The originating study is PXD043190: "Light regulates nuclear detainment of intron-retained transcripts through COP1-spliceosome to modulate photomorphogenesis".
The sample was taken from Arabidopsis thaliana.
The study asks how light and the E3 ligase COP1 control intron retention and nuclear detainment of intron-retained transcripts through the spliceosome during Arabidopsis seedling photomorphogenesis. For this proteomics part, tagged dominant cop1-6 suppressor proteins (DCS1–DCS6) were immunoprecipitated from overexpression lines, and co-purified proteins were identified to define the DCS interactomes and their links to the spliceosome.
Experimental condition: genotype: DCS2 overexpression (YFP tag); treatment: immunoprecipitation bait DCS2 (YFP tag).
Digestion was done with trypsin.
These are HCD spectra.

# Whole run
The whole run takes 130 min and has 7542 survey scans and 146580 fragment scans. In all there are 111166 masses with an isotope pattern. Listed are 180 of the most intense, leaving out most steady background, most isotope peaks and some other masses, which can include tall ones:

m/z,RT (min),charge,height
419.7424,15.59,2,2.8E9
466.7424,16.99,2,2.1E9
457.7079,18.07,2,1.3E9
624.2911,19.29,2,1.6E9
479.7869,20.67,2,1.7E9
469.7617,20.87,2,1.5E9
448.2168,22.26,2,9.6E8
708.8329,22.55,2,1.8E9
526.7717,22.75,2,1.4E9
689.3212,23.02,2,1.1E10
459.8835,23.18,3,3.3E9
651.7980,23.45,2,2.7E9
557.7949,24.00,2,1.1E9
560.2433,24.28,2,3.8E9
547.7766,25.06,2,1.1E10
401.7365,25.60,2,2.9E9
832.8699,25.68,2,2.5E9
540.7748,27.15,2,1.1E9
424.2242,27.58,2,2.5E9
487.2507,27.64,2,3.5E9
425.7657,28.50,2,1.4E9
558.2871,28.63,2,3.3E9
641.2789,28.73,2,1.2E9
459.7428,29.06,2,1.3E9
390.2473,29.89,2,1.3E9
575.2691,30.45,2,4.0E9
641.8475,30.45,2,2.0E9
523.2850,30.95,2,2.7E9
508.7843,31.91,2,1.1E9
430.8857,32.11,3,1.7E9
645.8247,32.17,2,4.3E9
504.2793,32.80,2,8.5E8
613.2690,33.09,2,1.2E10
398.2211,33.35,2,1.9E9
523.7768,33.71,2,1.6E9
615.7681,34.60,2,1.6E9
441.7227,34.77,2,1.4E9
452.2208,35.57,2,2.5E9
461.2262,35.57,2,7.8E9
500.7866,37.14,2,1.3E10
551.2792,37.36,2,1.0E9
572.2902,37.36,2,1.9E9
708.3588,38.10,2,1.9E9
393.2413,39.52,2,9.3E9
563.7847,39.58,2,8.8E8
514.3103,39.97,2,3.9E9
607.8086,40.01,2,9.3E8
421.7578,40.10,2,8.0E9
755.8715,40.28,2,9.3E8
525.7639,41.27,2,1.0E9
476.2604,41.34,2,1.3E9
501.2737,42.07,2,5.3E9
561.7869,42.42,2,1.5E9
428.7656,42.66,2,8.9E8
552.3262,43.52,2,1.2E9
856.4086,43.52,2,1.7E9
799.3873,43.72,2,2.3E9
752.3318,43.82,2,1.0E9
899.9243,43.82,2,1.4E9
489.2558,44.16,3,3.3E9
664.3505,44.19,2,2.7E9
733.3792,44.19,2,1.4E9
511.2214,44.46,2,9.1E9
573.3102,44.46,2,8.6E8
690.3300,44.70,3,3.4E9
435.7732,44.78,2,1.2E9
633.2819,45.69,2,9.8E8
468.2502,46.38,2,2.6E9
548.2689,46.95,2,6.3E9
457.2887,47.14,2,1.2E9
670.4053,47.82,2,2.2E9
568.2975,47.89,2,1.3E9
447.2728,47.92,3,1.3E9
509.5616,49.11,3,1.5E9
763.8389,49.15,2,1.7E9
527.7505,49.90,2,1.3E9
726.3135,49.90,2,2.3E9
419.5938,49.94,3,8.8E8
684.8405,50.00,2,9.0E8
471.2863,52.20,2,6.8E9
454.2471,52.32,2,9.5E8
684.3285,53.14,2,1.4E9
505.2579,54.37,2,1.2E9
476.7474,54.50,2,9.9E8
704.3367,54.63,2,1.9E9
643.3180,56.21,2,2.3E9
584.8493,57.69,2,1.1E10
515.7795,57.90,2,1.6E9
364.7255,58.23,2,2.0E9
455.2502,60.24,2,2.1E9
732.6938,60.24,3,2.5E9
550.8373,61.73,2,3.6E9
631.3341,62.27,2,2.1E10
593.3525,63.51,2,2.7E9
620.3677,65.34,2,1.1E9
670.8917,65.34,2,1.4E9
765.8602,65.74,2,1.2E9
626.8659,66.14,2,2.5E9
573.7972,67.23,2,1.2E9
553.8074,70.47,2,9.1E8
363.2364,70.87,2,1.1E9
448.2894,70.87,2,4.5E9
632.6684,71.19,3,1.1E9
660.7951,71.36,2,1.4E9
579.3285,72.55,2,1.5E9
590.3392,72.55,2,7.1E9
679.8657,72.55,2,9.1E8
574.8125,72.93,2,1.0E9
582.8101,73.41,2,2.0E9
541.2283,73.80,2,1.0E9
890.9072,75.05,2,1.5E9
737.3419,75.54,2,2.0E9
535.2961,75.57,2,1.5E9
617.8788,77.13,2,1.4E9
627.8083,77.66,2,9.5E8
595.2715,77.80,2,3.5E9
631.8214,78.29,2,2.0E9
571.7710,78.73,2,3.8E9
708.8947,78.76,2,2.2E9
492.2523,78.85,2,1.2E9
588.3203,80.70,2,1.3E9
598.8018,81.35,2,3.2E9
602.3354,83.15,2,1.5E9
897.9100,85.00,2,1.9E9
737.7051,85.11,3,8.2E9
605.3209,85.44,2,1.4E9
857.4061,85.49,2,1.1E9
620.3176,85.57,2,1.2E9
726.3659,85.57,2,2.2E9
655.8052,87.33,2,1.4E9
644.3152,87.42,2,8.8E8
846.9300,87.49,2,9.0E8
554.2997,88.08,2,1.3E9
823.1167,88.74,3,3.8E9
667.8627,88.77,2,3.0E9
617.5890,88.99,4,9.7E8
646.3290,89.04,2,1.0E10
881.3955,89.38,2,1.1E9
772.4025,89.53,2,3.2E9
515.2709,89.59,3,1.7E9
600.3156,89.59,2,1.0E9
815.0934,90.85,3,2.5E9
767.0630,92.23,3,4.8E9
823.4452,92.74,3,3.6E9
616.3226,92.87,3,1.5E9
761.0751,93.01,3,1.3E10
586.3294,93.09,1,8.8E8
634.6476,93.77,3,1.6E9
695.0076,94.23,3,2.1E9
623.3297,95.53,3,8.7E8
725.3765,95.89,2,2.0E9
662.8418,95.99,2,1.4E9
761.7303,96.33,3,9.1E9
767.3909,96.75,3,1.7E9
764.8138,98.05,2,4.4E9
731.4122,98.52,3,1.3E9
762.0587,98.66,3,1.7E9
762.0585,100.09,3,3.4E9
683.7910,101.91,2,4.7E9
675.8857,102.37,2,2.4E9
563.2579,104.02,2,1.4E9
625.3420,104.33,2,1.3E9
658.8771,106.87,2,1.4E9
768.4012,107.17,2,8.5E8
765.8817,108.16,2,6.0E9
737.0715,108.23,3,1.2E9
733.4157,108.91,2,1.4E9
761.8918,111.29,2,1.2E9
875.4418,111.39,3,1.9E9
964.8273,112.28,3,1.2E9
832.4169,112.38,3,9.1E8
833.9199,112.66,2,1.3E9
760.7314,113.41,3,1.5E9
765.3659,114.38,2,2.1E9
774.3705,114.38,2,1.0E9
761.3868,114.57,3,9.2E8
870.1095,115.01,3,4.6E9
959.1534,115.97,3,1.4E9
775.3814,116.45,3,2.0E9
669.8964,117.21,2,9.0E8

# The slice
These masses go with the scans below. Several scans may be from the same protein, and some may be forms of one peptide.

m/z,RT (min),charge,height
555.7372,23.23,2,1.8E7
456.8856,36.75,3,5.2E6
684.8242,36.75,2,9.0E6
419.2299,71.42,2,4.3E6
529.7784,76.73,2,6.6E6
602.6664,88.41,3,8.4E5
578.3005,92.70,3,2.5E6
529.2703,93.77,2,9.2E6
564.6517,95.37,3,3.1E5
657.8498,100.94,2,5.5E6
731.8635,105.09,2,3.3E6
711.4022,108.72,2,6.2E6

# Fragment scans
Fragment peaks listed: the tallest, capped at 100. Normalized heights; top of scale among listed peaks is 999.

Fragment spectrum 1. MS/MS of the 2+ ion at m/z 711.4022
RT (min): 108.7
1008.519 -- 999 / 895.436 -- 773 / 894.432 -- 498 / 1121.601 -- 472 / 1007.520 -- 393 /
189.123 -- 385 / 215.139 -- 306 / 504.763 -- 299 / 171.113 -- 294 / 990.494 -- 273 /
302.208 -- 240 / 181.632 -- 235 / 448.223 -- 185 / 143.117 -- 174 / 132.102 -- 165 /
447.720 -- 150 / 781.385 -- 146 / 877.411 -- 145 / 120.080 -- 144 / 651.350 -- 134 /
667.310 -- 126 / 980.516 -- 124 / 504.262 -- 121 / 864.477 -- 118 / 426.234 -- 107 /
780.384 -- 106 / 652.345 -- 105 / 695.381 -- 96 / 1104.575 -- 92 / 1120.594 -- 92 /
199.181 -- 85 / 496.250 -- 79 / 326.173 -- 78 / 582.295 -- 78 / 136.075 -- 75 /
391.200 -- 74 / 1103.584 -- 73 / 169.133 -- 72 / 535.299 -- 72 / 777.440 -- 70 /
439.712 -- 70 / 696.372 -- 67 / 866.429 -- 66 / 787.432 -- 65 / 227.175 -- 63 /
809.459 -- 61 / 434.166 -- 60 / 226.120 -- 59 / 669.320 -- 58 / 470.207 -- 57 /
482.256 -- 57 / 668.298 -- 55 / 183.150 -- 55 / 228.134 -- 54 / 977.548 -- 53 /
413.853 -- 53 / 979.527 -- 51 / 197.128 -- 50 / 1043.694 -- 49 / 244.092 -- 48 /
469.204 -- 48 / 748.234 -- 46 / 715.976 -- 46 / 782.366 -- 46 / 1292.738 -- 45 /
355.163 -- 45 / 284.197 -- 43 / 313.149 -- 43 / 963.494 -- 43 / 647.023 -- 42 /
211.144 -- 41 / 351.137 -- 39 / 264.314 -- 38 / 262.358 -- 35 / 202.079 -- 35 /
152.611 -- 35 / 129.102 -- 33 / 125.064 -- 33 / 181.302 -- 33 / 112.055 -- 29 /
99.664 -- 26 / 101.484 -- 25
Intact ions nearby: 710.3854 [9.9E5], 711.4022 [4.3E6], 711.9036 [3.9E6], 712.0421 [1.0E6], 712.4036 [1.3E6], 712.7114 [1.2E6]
What each peak is:
132.10 → y1
171.11 → y2-H2O
183.15 → a2
189.12 → y2
211.14 → b2
284.20 → y3-H2O
302.21 → y3
313.15 → internal PQS
355.16 → internal PQE
426.23 → b4
469.20 → internal PQEN
651.35 → b6
780.38 → b7
877.41 → b8-NH3
894.43 → b8
990.49 → b9-NH3
1007.52 → b9
1103.58 → b10-NH3
1120.59 → b10
Putative peptide: IPQSPQENLILGL (confident)
Protein: 26S proteasome non-ATPase regulatory subunit 8 homolog A (RPN12A, Q9SGW3)

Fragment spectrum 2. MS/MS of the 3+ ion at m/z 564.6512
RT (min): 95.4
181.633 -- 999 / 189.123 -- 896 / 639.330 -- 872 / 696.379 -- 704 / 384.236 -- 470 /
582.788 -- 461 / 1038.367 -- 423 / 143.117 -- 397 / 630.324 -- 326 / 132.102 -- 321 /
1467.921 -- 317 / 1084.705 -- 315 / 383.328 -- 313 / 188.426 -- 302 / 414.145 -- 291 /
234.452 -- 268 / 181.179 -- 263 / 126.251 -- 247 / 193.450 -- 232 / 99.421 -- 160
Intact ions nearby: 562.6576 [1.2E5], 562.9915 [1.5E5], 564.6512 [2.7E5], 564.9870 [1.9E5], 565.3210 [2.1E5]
Against scan 1, the neutral mass is about 270.14 Da heavier. Recurring here: that scan's y1 and y2. Shifted by that mass: that scan's b4 to 696.38 (b6 here).
What each peak is:
132.10 → y1
189.12 → y2
384.24 → b3
582.79 → b10²⁺
630.32 → b11-H2O²⁺
639.33 → b11²⁺
696.38 → b6
Putative peptide: NRIPQSPQENLILGL (probable)
Protein: 26S proteasome non-ATPase regulatory subunit 8 homolog A (RPN12A, Q9SGW3)

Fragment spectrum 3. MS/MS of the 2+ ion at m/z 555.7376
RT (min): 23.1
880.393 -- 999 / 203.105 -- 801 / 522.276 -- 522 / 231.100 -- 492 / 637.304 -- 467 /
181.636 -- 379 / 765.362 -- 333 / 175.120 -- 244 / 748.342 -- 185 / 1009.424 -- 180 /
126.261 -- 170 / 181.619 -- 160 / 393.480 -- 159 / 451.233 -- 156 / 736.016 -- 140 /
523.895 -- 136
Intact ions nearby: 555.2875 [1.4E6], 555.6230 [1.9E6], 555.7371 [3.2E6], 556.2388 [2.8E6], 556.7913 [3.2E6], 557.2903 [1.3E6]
What each peak is:
175.12 → y1
203.11 → a2
231.10 → b2
451.23 → y3
522.28 → y4
637.30 → y5
748.34 → y6-NH3
765.36 → y6
880.39 → y7
1009.42 → y8
Putative peptide: TEDQDAFER (confident)
Protein: 26S proteasome non-ATPase regulatory subunit 8 homolog A (RPN12A, Q9SGW3)

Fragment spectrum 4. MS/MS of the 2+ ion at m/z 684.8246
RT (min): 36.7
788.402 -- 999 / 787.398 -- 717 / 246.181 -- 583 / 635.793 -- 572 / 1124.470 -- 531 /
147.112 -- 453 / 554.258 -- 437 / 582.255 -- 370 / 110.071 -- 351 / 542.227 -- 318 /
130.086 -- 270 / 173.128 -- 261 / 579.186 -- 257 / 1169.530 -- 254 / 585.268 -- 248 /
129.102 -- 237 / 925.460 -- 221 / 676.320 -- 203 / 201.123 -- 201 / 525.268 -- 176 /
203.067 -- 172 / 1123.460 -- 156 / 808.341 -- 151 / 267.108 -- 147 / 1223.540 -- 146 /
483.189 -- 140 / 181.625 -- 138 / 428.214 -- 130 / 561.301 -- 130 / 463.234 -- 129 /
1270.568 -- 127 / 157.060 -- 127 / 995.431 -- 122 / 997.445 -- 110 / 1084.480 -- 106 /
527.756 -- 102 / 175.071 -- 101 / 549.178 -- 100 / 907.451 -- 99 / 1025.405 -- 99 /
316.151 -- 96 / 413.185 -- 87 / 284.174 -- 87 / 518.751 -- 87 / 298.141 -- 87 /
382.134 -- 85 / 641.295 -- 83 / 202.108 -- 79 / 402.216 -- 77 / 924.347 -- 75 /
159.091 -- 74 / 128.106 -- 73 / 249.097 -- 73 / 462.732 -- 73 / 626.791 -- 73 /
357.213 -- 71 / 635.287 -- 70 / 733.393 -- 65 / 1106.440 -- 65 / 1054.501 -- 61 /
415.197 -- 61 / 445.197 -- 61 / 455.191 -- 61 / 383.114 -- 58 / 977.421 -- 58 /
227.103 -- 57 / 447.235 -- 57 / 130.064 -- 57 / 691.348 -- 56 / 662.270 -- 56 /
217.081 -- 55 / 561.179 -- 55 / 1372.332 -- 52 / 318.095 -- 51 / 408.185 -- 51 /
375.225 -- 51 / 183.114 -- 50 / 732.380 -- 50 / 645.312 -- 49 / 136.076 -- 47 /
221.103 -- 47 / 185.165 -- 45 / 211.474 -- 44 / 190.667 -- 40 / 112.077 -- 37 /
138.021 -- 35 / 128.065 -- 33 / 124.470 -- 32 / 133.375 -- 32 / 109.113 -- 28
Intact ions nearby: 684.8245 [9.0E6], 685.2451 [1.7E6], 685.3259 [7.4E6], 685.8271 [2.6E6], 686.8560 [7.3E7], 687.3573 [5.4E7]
What each peak is:
110.07 → imm H
129.10 → y1-H2O
130.09 → y1-NH3
147.11 → y1
159.09 → imm W
173.13 → a2
183.11 → b2-H2O
201.12 → b2
246.18 → y2
298.14 → b3-H2O
316.15 → b3
357.21 → y3-H2O
375.23 → y3
382.13 → internal DEH
413.19 → internal PEW
415.20 → internal WEV
445.20 → b4
462.73 → y7²⁺
542.23 → internal PEWE
554.26 → a5
561.30 → y4
582.26 → b5
635.29 → y10²⁺
641.30 → internal PEWEV
676.32 → prec-NH3²⁺
787.40 → y6
808.34 → b7
1123.46 → b9
Putative peptide: VTDEHPEWEVK (confident)
Protein: 26S proteasome non-ATPase regulatory subunit 8 homolog A (RPN12A, Q9SGW3)

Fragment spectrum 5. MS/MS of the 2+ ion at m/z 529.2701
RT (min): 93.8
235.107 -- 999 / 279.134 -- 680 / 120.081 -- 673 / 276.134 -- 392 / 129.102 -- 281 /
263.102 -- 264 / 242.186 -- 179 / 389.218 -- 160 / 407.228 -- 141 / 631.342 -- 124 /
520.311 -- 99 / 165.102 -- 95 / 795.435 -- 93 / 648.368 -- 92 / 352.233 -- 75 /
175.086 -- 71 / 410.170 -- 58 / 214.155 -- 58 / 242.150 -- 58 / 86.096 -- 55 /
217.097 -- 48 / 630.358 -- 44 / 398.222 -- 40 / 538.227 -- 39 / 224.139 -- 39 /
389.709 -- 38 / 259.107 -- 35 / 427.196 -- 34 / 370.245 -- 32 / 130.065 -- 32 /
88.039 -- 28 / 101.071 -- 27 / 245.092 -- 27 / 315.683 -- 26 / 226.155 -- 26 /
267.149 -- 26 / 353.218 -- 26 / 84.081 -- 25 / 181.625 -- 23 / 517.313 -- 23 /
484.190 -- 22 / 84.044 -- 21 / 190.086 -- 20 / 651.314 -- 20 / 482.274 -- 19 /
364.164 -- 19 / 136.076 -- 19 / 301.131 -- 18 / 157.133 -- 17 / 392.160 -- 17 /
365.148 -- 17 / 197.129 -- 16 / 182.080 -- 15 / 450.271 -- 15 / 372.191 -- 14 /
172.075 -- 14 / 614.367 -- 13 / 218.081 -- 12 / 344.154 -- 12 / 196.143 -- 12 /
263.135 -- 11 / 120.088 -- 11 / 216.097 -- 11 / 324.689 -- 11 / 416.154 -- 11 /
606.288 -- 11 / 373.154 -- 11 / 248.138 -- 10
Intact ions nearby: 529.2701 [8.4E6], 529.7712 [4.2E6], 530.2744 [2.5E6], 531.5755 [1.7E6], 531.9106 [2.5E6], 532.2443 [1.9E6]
What each peak is:
84.04 → imm Q-NH3
84.08 → imm K-NH3
86.10 → imm L/I
88.04 → a1
101.07 → imm Q
120.08 → imm F
136.08 → imm Y
182.08 → y1
214.16 → internal QL-CO
226.16 → internal KP
235.11 → a2
242.15 → internal QL
242.19 → internal LK
245.09 → b2-H2O
248.14 → internal FQ-CO
263.10 → b2
276.13 → internal FQ
279.13 → y2
324.69 → y5²⁺
370.25 → internal QLK
389.22 → y3-H2O
389.71 → y6-NH3²⁺
392.16 → b3-H2O
398.22 → y6²⁺
407.23 → y3
410.17 → b3
517.31 → internal FQLK
520.31 → y4
538.23 → b4
631.34 → y5-NH3
648.37 → y5
651.31 → b5
795.44 → y6
Putative peptide: DFFQLKPY (confident)
Protein: 26S proteasome non-ATPase regulatory subunit 8 homolog A (RPN12A, Q9SGW3)

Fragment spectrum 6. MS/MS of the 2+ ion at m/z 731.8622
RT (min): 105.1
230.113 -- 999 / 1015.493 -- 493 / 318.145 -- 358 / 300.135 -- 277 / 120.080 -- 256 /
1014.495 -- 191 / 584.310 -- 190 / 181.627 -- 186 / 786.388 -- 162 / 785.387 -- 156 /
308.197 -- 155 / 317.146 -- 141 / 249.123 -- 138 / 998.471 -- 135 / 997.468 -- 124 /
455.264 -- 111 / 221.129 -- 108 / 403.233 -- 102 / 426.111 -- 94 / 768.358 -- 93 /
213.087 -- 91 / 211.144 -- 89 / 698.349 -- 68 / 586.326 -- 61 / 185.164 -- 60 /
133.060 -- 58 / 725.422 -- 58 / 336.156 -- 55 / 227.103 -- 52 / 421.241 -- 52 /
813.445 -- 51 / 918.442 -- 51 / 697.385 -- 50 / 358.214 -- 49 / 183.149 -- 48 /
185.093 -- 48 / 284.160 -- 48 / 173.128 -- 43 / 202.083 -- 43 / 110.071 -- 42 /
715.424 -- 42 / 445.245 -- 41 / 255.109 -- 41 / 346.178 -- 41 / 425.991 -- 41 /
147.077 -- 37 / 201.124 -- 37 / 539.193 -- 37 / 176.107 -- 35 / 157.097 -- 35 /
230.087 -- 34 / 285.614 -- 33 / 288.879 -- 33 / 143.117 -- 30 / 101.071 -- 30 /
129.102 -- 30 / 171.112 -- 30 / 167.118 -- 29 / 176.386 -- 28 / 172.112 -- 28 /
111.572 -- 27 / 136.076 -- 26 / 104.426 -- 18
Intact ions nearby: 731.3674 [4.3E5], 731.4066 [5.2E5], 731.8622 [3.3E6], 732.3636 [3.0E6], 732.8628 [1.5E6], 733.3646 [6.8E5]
What each peak is:
120.08 → imm F
133.06 → y1
213.09 → y2-NH3
221.13 → a2
230.11 → y2
249.12 → b2
308.20 → internal LPP
317.15 → y3
318.15 → b3-H2O
336.16 → b3
358.21 → internal PLF
455.26 → internal PPLF
584.31 → internal PPLFE
698.35 → internal PPLFEN
997.47 → y9-NH3
998.47 → y9-NH3 13C
1014.50 → y9
Putative peptide: FTSLPPLFENSPN (confident)
Protein: 26S proteasome non-ATPase regulatory subunit 8 homolog A (RPN12A, Q9SGW3)

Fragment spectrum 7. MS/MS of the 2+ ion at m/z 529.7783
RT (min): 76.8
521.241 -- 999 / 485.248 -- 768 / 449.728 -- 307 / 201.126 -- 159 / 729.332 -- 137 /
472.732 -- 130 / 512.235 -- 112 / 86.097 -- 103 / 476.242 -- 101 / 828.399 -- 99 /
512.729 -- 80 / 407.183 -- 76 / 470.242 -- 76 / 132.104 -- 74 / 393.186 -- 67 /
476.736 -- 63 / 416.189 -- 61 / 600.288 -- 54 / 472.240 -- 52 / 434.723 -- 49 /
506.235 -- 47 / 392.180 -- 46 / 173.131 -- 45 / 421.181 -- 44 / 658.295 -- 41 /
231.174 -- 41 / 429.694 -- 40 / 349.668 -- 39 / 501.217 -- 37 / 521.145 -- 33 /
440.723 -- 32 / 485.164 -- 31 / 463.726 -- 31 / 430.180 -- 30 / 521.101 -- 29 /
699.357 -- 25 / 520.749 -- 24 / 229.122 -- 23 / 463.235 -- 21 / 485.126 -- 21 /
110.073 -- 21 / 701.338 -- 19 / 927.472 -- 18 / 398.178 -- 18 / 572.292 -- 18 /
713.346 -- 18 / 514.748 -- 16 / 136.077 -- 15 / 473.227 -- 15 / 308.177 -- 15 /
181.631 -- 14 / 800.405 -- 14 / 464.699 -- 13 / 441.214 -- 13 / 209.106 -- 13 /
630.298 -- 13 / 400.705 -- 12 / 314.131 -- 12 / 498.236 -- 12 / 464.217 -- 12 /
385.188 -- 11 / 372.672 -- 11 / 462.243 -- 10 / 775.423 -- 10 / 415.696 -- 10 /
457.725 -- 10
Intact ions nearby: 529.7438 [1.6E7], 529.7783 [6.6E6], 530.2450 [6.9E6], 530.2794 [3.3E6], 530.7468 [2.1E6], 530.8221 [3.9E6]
What each peak is:
86.10 → imm L/I
110.07 → imm H
132.10 → y1
136.08 → imm Y
201.13 → a2
229.12 → b2
231.17 → y2
630.30 → a5
658.30 → b5
701.34 → a6
729.33 → b6
800.41 → a7
828.40 → b7
927.47 → b8
Putative peptide: DIYEHAVVL (likely)
Protein: 26S proteasome non-ATPase regulatory subunit 8 homolog A (RPN12A, Q9SGW3), if the peptide is right

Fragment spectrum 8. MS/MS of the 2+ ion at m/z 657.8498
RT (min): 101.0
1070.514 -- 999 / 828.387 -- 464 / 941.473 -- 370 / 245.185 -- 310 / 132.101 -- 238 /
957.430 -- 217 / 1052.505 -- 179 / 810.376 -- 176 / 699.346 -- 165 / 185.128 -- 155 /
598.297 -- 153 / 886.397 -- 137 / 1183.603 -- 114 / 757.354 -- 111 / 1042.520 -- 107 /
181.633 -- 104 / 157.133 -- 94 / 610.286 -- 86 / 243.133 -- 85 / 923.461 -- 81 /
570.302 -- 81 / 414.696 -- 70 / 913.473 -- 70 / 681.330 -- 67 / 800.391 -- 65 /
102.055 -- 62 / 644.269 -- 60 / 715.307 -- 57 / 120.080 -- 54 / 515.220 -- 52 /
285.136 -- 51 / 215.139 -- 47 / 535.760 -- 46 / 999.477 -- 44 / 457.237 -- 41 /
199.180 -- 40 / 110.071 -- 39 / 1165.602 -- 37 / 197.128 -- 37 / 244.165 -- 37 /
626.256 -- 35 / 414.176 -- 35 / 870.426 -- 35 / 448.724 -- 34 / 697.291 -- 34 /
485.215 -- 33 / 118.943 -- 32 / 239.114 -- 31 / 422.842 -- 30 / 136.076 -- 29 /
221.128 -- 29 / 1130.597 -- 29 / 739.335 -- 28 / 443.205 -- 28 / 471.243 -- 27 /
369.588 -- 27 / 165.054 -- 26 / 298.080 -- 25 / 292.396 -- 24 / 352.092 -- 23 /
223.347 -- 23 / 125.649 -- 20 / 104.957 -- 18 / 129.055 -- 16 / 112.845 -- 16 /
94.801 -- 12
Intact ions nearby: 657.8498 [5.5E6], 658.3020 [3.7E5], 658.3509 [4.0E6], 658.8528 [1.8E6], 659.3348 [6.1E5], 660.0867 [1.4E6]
What each peak is:
102.06 → imm E
110.07 → imm H
120.08 → imm F
132.10 → y1
157.13 → a2
185.13 → b2
215.14 → internal EL-CO
239.11 → internal HT
243.13 → internal EL
245.19 → y2
285.14 → internal FH
414.18 → internal EFH
414.70 → b7²⁺
471.24 → b8²⁺
485.22 → internal AEFH
535.76 → b9²⁺
570.30 → a5
598.30 → b5
681.33 → b6-H2O
699.35 → b6
800.39 → a7
810.38 → b7-H2O
828.39 → b7
913.47 → a8
923.46 → b8-H2O
941.47 → b8
1042.52 → a9
1052.51 → b9-H2O
1070.51 → b9
1183.60 → b10
Putative peptide: IAEFHTELELL (confident)
Protein: 26S proteasome non-ATPase regulatory subunit 8 homolog A (RPN12A, Q9SGW3)

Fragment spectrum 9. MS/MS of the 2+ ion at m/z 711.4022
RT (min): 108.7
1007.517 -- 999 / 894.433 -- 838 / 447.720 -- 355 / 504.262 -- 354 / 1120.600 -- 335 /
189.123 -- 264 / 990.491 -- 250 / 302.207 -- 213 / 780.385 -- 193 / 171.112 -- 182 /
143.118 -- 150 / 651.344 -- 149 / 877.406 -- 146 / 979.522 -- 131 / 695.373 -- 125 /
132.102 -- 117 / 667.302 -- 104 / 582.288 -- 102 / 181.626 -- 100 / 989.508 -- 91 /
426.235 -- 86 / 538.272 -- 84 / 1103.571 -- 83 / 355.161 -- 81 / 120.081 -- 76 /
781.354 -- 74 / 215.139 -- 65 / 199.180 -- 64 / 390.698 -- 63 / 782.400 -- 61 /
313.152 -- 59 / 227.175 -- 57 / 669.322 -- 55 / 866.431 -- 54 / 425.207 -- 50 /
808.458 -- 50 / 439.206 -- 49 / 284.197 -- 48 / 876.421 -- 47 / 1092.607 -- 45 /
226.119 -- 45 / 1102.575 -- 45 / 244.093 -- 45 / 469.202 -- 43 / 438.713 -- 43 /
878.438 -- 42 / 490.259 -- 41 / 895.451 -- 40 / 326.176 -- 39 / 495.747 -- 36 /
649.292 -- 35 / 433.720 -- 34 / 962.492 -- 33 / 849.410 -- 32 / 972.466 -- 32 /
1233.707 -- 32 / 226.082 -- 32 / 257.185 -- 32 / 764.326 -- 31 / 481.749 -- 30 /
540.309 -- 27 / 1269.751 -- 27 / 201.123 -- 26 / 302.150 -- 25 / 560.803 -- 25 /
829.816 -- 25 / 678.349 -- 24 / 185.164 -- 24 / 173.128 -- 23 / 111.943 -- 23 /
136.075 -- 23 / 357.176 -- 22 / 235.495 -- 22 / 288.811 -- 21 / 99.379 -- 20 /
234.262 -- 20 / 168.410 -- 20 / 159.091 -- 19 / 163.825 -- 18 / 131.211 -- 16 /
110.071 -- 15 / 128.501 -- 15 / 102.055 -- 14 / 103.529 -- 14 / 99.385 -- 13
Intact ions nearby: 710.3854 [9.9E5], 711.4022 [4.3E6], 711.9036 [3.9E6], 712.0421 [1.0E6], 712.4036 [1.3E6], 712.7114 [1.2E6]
Same precursor as scan 1 and at about the same time. The peaks in common include scan 1's b6, b7, b8, b9, b10, y1, y2 and y3.
What each peak is:
102.06 → imm E
132.10 → y1
171.11 → y2-H2O
189.12 → y2
199.18 → internal LI-CO
226.08 → internal EN-H2O
226.12 → internal PQ
227.18 → internal LI
244.09 → internal EN
284.20 → y3-H2O
302.21 → y3
313.15 → internal PQS
355.16 → internal PQE
357.18 → internal ENL
426.24 → b4
469.20 → internal PQEN
582.29 → internal PQENL
651.34 → b6
667.30 → internal PQSPQE
695.37 → internal PQENLI
780.39 → b7
866.43 → a8
876.42 → b8-H2O
877.41 → b8-NH3
894.43 → b8
979.52 → a9
989.51 → b9-H2O
990.49 → b9-NH3
1007.52 → b9
1092.61 → a10
1103.57 → b10-NH3
1120.60 → b10
Putative peptide: IPQSPQENLILGL (confident)
Protein: 26S proteasome non-ATPase regulatory subunit 8 homolog A (RPN12A, Q9SGW3)

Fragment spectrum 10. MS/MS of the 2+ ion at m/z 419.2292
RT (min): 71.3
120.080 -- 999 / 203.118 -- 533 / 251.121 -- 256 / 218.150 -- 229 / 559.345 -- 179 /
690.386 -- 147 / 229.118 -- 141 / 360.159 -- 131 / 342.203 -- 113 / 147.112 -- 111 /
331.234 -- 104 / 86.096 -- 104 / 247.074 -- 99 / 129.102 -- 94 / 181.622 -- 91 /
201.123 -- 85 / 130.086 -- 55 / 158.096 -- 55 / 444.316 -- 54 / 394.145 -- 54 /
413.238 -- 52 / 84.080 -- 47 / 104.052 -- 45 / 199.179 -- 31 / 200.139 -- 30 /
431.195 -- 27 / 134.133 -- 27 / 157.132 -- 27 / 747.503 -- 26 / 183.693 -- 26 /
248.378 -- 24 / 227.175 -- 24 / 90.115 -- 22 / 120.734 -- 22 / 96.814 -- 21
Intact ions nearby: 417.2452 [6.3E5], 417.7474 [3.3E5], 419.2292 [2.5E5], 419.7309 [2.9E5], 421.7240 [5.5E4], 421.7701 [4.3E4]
What each peak is:
84.08 → imm K-NH3
86.10 → imm L/I
104.05 → imm M
120.08 → imm F
129.10 → y1-H2O
130.09 → y1-NH3
147.11 → y1
199.18 → internal LL-CO
200.14 → y2-H2O
201.12 → y2-NH3
218.15 → y2
227.18 → internal LL
229.12 → internal DL
247.07 → internal MD
251.12 → a2
331.23 → y3
342.20 → internal DLL
360.16 → internal MDL
394.15 → b3
413.24 → internal DLLA
444.32 → y4
559.35 → y5
690.39 → y6
Putative peptide: FMDLLAK (confident)
Protein: 26S proteasome non-ATPase regulatory subunit 8 homolog A (RPN12A, Q9SGW3) (or a close relative)

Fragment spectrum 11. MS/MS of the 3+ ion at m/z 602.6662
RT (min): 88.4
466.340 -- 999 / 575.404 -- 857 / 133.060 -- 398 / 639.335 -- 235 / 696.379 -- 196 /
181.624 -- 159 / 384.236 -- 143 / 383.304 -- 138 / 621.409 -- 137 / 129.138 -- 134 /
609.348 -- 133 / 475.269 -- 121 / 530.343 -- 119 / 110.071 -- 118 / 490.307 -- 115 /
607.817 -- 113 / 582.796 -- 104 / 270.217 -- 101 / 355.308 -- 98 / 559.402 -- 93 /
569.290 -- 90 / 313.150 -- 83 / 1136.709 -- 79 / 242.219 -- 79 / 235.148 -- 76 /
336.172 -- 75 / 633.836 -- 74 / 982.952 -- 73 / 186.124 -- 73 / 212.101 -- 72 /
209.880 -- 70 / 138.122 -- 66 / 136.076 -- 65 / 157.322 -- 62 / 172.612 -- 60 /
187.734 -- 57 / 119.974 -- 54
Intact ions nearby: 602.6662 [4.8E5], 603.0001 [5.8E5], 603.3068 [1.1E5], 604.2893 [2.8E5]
Compared with scan 2, this peptide measures about 114.04 Da heavier. Recurring here: scan 2's b3, b6, b10²⁺ and b11²⁺.
What each peak is:
133.06 → y1
313.15 → internal PQS
384.24 → b3
582.80 → b10²⁺
609.35 → b5
639.34 → b11²⁺
696.38 → b6
Putative peptide: NRIPQSPQENLILGLN (probable)
Protein: 26S proteasome non-ATPase regulatory subunit 8 homolog A (RPN12A, Q9SGW3)

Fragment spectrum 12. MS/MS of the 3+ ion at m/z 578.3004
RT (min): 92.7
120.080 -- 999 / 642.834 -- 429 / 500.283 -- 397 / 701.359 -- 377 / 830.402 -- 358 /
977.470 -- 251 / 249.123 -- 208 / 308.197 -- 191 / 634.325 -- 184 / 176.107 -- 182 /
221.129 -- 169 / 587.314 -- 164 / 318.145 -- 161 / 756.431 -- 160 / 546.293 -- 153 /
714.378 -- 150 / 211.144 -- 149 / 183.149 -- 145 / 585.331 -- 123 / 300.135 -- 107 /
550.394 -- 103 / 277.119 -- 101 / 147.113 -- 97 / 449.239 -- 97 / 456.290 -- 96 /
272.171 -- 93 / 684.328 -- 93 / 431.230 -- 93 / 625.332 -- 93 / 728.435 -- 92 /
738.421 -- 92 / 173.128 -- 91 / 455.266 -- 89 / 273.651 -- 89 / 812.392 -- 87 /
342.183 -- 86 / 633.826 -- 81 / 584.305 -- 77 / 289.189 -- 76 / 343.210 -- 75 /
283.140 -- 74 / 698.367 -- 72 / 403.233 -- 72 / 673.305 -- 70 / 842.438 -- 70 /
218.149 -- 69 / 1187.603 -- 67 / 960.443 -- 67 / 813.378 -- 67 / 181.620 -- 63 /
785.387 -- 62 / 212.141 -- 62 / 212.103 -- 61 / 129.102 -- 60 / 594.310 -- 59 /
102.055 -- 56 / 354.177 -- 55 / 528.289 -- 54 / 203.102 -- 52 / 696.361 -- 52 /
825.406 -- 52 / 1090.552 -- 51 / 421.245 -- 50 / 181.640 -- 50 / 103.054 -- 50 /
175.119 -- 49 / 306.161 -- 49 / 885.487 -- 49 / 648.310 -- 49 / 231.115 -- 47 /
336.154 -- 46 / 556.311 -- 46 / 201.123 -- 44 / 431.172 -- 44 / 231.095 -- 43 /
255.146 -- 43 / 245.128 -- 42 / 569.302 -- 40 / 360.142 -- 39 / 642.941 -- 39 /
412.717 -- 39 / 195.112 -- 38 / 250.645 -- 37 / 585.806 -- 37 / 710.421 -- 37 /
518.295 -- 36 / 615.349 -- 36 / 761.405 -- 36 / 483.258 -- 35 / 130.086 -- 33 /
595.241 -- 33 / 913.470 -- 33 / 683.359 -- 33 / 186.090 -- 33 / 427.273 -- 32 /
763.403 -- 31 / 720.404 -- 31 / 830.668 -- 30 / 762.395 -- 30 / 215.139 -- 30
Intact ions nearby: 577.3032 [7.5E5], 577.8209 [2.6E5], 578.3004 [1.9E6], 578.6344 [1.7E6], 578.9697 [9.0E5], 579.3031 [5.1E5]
Relative to scan 6, the neutral mass is about 270.17 Da heavier. The peaks in common include that scan's b2 and b3. Moved by the same mass: scan 6's y1 to 403.23 (y4 here), y2 to 500.28 (y5 here), y3 to 587.31 (y6 here).
What each peak is:
102.06 → imm E
120.08 → imm F
129.10 → y1-H2O
130.09 → y1-NH3
147.11 → y1
183.15 → internal LP-CO
195.11 → internal PP
201.12 → y2-NH3
211.14 → internal LP
212.10 → internal PN
218.15 → y2
221.13 → a2
231.12 → b2-H2O
249.12 → b2
250.65 → y5²⁺
277.12 → internal FE
283.14 → internal PNA
289.19 → y3
308.20 → internal LPP
318.15 → b3-H2O
336.15 → b3
354.18 → internal PNAA
403.23 → y4
421.25 → a4
431.23 → b4-H2O
449.24 → b4
455.27 → internal PPLF
483.26 → y5-NH3
500.28 → y5
518.30 → a5
528.29 → b5-H2O
546.29 → b5
569.30 → y6-H2O
584.31 → internal PPLFE
587.31 → y6
594.31 → y11²⁺
625.33 → b6-H2O
633.83 → y12-H2O²⁺
634.33 → y12-NH3²⁺
642.83 → y12²⁺
684.33 → y7-NH3
701.36 → y7
728.44 → a7
738.42 → b7-H2O
756.43 → b7
812.39 → y8-H2O
813.38 → y8-NH3
830.40 → y8
885.49 → b8-H2O
960.44 → y9-NH3
977.47 → y9
1090.55 → y10
1187.60 → y11
Putative peptide: FTSLPPLFENSPNAAK (confident)
Protein: 26S proteasome non-ATPase regulatory subunit 8 homolog A (RPN12A, Q9SGW3)

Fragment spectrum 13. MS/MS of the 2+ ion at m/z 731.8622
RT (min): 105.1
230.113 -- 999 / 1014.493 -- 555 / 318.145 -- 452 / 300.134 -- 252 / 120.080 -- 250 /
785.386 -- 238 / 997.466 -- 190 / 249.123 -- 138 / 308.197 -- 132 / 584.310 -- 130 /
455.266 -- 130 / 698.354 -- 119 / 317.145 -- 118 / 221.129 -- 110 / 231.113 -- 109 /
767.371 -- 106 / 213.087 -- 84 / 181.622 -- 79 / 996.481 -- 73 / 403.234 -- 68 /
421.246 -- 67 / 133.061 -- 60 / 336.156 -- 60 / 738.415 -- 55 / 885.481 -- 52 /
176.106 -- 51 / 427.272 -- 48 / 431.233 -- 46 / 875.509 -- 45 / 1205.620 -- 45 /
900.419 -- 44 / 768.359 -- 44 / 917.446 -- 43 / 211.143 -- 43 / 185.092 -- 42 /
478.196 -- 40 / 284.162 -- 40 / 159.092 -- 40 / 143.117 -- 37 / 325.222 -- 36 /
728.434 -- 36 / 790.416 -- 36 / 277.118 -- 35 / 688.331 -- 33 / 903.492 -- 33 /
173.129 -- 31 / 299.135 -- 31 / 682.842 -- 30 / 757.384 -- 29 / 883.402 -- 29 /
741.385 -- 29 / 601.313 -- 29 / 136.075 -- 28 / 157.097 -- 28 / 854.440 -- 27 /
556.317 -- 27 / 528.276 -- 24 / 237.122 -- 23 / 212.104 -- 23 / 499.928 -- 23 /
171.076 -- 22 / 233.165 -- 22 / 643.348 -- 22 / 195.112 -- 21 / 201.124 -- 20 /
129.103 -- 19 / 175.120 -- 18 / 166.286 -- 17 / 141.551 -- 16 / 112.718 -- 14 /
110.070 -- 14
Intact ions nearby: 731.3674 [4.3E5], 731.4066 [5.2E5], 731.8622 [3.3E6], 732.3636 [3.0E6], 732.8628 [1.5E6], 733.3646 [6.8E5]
Same precursor as scan 6 and at about the same time. The peaks in common include that scan's b2, b3, y1, y2, y3 and y9.
What each peak is:
120.08 → imm F
133.06 → y1
157.10 → internal SP-CO
173.13 → internal SL-CO
185.09 → internal SP
195.11 → internal PP
201.12 → internal SL
211.14 → internal LP
212.10 → y2-H2O
213.09 → y2-NH3
221.13 → a2
230.11 → y2
231.11 → b2-H2O
249.12 → b2
277.12 → internal FE
299.14 → y3-H2O
308.20 → internal LPP
317.15 → y3
318.15 → b3-H2O
336.16 → b3
431.23 → b4-H2O
455.27 → internal PPLF
478.20 → internal FENS
528.28 → b5-H2O
584.31 → internal PPLFE
643.35 → b6
688.33 → internal PLFENS
698.35 → internal PPLFEN
738.42 → b7-H2O
885.48 → b8-H2O
903.49 → b8
996.48 → y9-H2O
997.47 → y9-NH3
1014.49 → y9
Putative peptide: FTSLPPLFENSPN (confident)
Protein: 26S proteasome non-ATPase regulatory subunit 8 homolog A (RPN12A, Q9SGW3)

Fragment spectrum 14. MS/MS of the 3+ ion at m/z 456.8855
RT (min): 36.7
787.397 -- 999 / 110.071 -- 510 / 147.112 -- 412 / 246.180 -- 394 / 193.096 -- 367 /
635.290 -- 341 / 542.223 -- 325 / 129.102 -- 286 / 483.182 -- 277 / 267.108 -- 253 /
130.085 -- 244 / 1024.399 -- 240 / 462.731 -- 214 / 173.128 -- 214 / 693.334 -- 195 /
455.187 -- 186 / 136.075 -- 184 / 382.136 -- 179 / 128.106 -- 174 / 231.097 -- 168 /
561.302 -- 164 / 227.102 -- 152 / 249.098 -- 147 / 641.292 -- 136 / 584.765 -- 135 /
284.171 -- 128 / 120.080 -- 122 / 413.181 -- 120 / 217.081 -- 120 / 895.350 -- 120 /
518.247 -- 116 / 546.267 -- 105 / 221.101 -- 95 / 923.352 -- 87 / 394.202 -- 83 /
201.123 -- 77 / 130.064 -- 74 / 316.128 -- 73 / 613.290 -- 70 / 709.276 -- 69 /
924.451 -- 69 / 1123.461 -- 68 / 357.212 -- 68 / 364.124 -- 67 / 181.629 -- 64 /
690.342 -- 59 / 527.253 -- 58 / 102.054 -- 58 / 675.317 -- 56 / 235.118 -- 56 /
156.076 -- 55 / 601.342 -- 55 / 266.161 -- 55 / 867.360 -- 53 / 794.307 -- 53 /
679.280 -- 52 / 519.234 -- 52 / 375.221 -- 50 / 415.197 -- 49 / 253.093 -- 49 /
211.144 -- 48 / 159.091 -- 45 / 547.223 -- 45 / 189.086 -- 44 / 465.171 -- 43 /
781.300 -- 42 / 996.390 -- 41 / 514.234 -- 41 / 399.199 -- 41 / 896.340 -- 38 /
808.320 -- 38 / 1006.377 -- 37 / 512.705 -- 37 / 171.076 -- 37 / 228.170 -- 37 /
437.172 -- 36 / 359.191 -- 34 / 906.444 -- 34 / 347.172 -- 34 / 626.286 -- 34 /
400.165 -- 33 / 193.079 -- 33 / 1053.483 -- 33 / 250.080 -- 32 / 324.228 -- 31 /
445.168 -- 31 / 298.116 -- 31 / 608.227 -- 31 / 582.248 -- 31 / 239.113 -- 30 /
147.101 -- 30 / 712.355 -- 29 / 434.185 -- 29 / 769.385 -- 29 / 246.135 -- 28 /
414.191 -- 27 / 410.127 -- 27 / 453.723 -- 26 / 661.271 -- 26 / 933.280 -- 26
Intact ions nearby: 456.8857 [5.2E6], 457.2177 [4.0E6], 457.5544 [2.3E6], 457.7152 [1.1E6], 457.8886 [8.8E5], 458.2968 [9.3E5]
Same neutral mass as scan 4, at another charge and at about the same time. Recurring here: scan 4's b9, y1, y2, y3, y4, y6, y7²⁺ and y10²⁺.
What each peak is:
102.05 → imm E
110.07 → imm H
129.10 → y1-H2O
130.09 → y1-NH3
147.11 → y1
159.09 → imm W
173.13 → a2
189.09 → internal TD-CO
201.12 → b2
217.08 → internal TD
227.10 → internal PE
228.17 → y2-H2O
235.12 → internal HP
239.11 → internal EH-CO
246.18 → y2
249.10 → internal EH-H2O
267.11 → internal EH
298.12 → internal EW-H2O
316.13 → internal EW
357.21 → y3-H2O
364.12 → internal DEH-H2O
375.22 → y3
382.14 → internal DEH
394.20 → y6²⁺
413.18 → internal PEW
415.20 → internal WEV
445.17 → internal EWE
453.72 → y7-H2O²⁺
462.73 → y7²⁺
483.18 → internal TDEH
518.25 → y8-H2O²⁺
527.25 → y8²⁺
542.22 → internal PEWE
561.30 → y4
582.25 → b5
584.77 → y9²⁺
626.29 → y10-H2O²⁺
635.29 → y10²⁺
641.29 → internal PEWEV
690.34 → y5
769.39 → y6-H2O
787.40 → y6
906.44 → y7-H2O
924.45 → y7
1053.48 → y8
1123.46 → b9
Putative peptide: VTDEHPEWEVK (confident)
Protein: 26S proteasome non-ATPase regulatory subunit 8 homolog A (RPN12A, Q9SGW3)

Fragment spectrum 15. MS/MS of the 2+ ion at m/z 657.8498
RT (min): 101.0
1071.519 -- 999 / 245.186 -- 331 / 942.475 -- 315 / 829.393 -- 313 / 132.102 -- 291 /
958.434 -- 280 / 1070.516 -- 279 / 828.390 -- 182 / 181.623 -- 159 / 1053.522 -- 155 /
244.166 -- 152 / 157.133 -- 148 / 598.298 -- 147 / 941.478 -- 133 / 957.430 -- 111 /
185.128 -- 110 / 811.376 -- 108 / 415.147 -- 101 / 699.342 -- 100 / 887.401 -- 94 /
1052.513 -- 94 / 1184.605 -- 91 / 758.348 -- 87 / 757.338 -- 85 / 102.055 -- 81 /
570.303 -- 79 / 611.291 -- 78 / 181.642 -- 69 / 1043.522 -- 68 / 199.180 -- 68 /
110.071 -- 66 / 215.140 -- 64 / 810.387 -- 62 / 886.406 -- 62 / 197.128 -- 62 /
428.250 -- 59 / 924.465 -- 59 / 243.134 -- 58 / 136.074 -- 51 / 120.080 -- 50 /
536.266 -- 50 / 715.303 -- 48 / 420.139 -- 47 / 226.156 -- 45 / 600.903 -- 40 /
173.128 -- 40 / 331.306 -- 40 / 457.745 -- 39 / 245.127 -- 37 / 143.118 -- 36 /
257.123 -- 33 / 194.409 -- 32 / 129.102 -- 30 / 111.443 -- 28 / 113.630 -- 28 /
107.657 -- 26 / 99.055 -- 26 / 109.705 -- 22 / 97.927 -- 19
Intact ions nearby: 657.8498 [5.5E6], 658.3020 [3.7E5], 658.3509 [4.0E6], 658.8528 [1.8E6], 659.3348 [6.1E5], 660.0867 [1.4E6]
Same precursor as scan 8 and at about the same time. Recurring here: scan 8's b2, b5, b6, b7, b8, b9, y1 and y2.
What each peak is:
102.06 → imm E
110.07 → imm H
120.08 → imm F
132.10 → y1
157.13 → a2
185.13 → b2
245.19 → y2
570.30 → a5
598.30 → b5
699.34 → b6
810.39 → b7-H2O
828.39 → b7
941.48 → b8
1052.51 → b9-H2O
1070.52 → b9
Putative peptide: IAEFHTELELL (confident)
Protein: 26S proteasome non-ATPase regulatory subunit 8 homolog A (RPN12A, Q9SGW3)

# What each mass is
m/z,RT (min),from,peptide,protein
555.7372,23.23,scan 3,TEDQDAFER,RPN12A
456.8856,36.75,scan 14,VTDEHPEWEVK,RPN12A
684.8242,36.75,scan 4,VTDEHPEWEVK,RPN12A
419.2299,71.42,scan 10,FMDLLAK,RPN12A (or a close relative)
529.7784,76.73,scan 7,DIYEHAVVL (uncertain),"RPN12A, if the peptide is right"
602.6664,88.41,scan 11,NRIPQSPQENLILGLN,RPN12A
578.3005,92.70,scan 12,FTSLPPLFENSPNAAK,RPN12A
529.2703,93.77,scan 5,DFFQLKPY,RPN12A
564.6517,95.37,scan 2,NRIPQSPQENLILGL,RPN12A
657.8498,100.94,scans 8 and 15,IAEFHTELELL,RPN12A
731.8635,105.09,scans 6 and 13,FTSLPPLFENSPN,RPN12A
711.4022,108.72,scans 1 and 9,IPQSPQENLILGL,RPN12A

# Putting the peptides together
- Scans 1, 2, 3, 4, 5, 6, 8, 9, 10, 11, 12, 13, 14 and 15: 10 peptides of 26S proteasome non-ATPase regulatory subunit 8 homolog A (RPN12A, Q9SGW3). These scans cover residues 41-56, 75-91, 97-112, 122-132, 175-181 and 219-229 of its 267 residues. 1 of the peptides could also come from a close relative. Scan 7 may belong here too.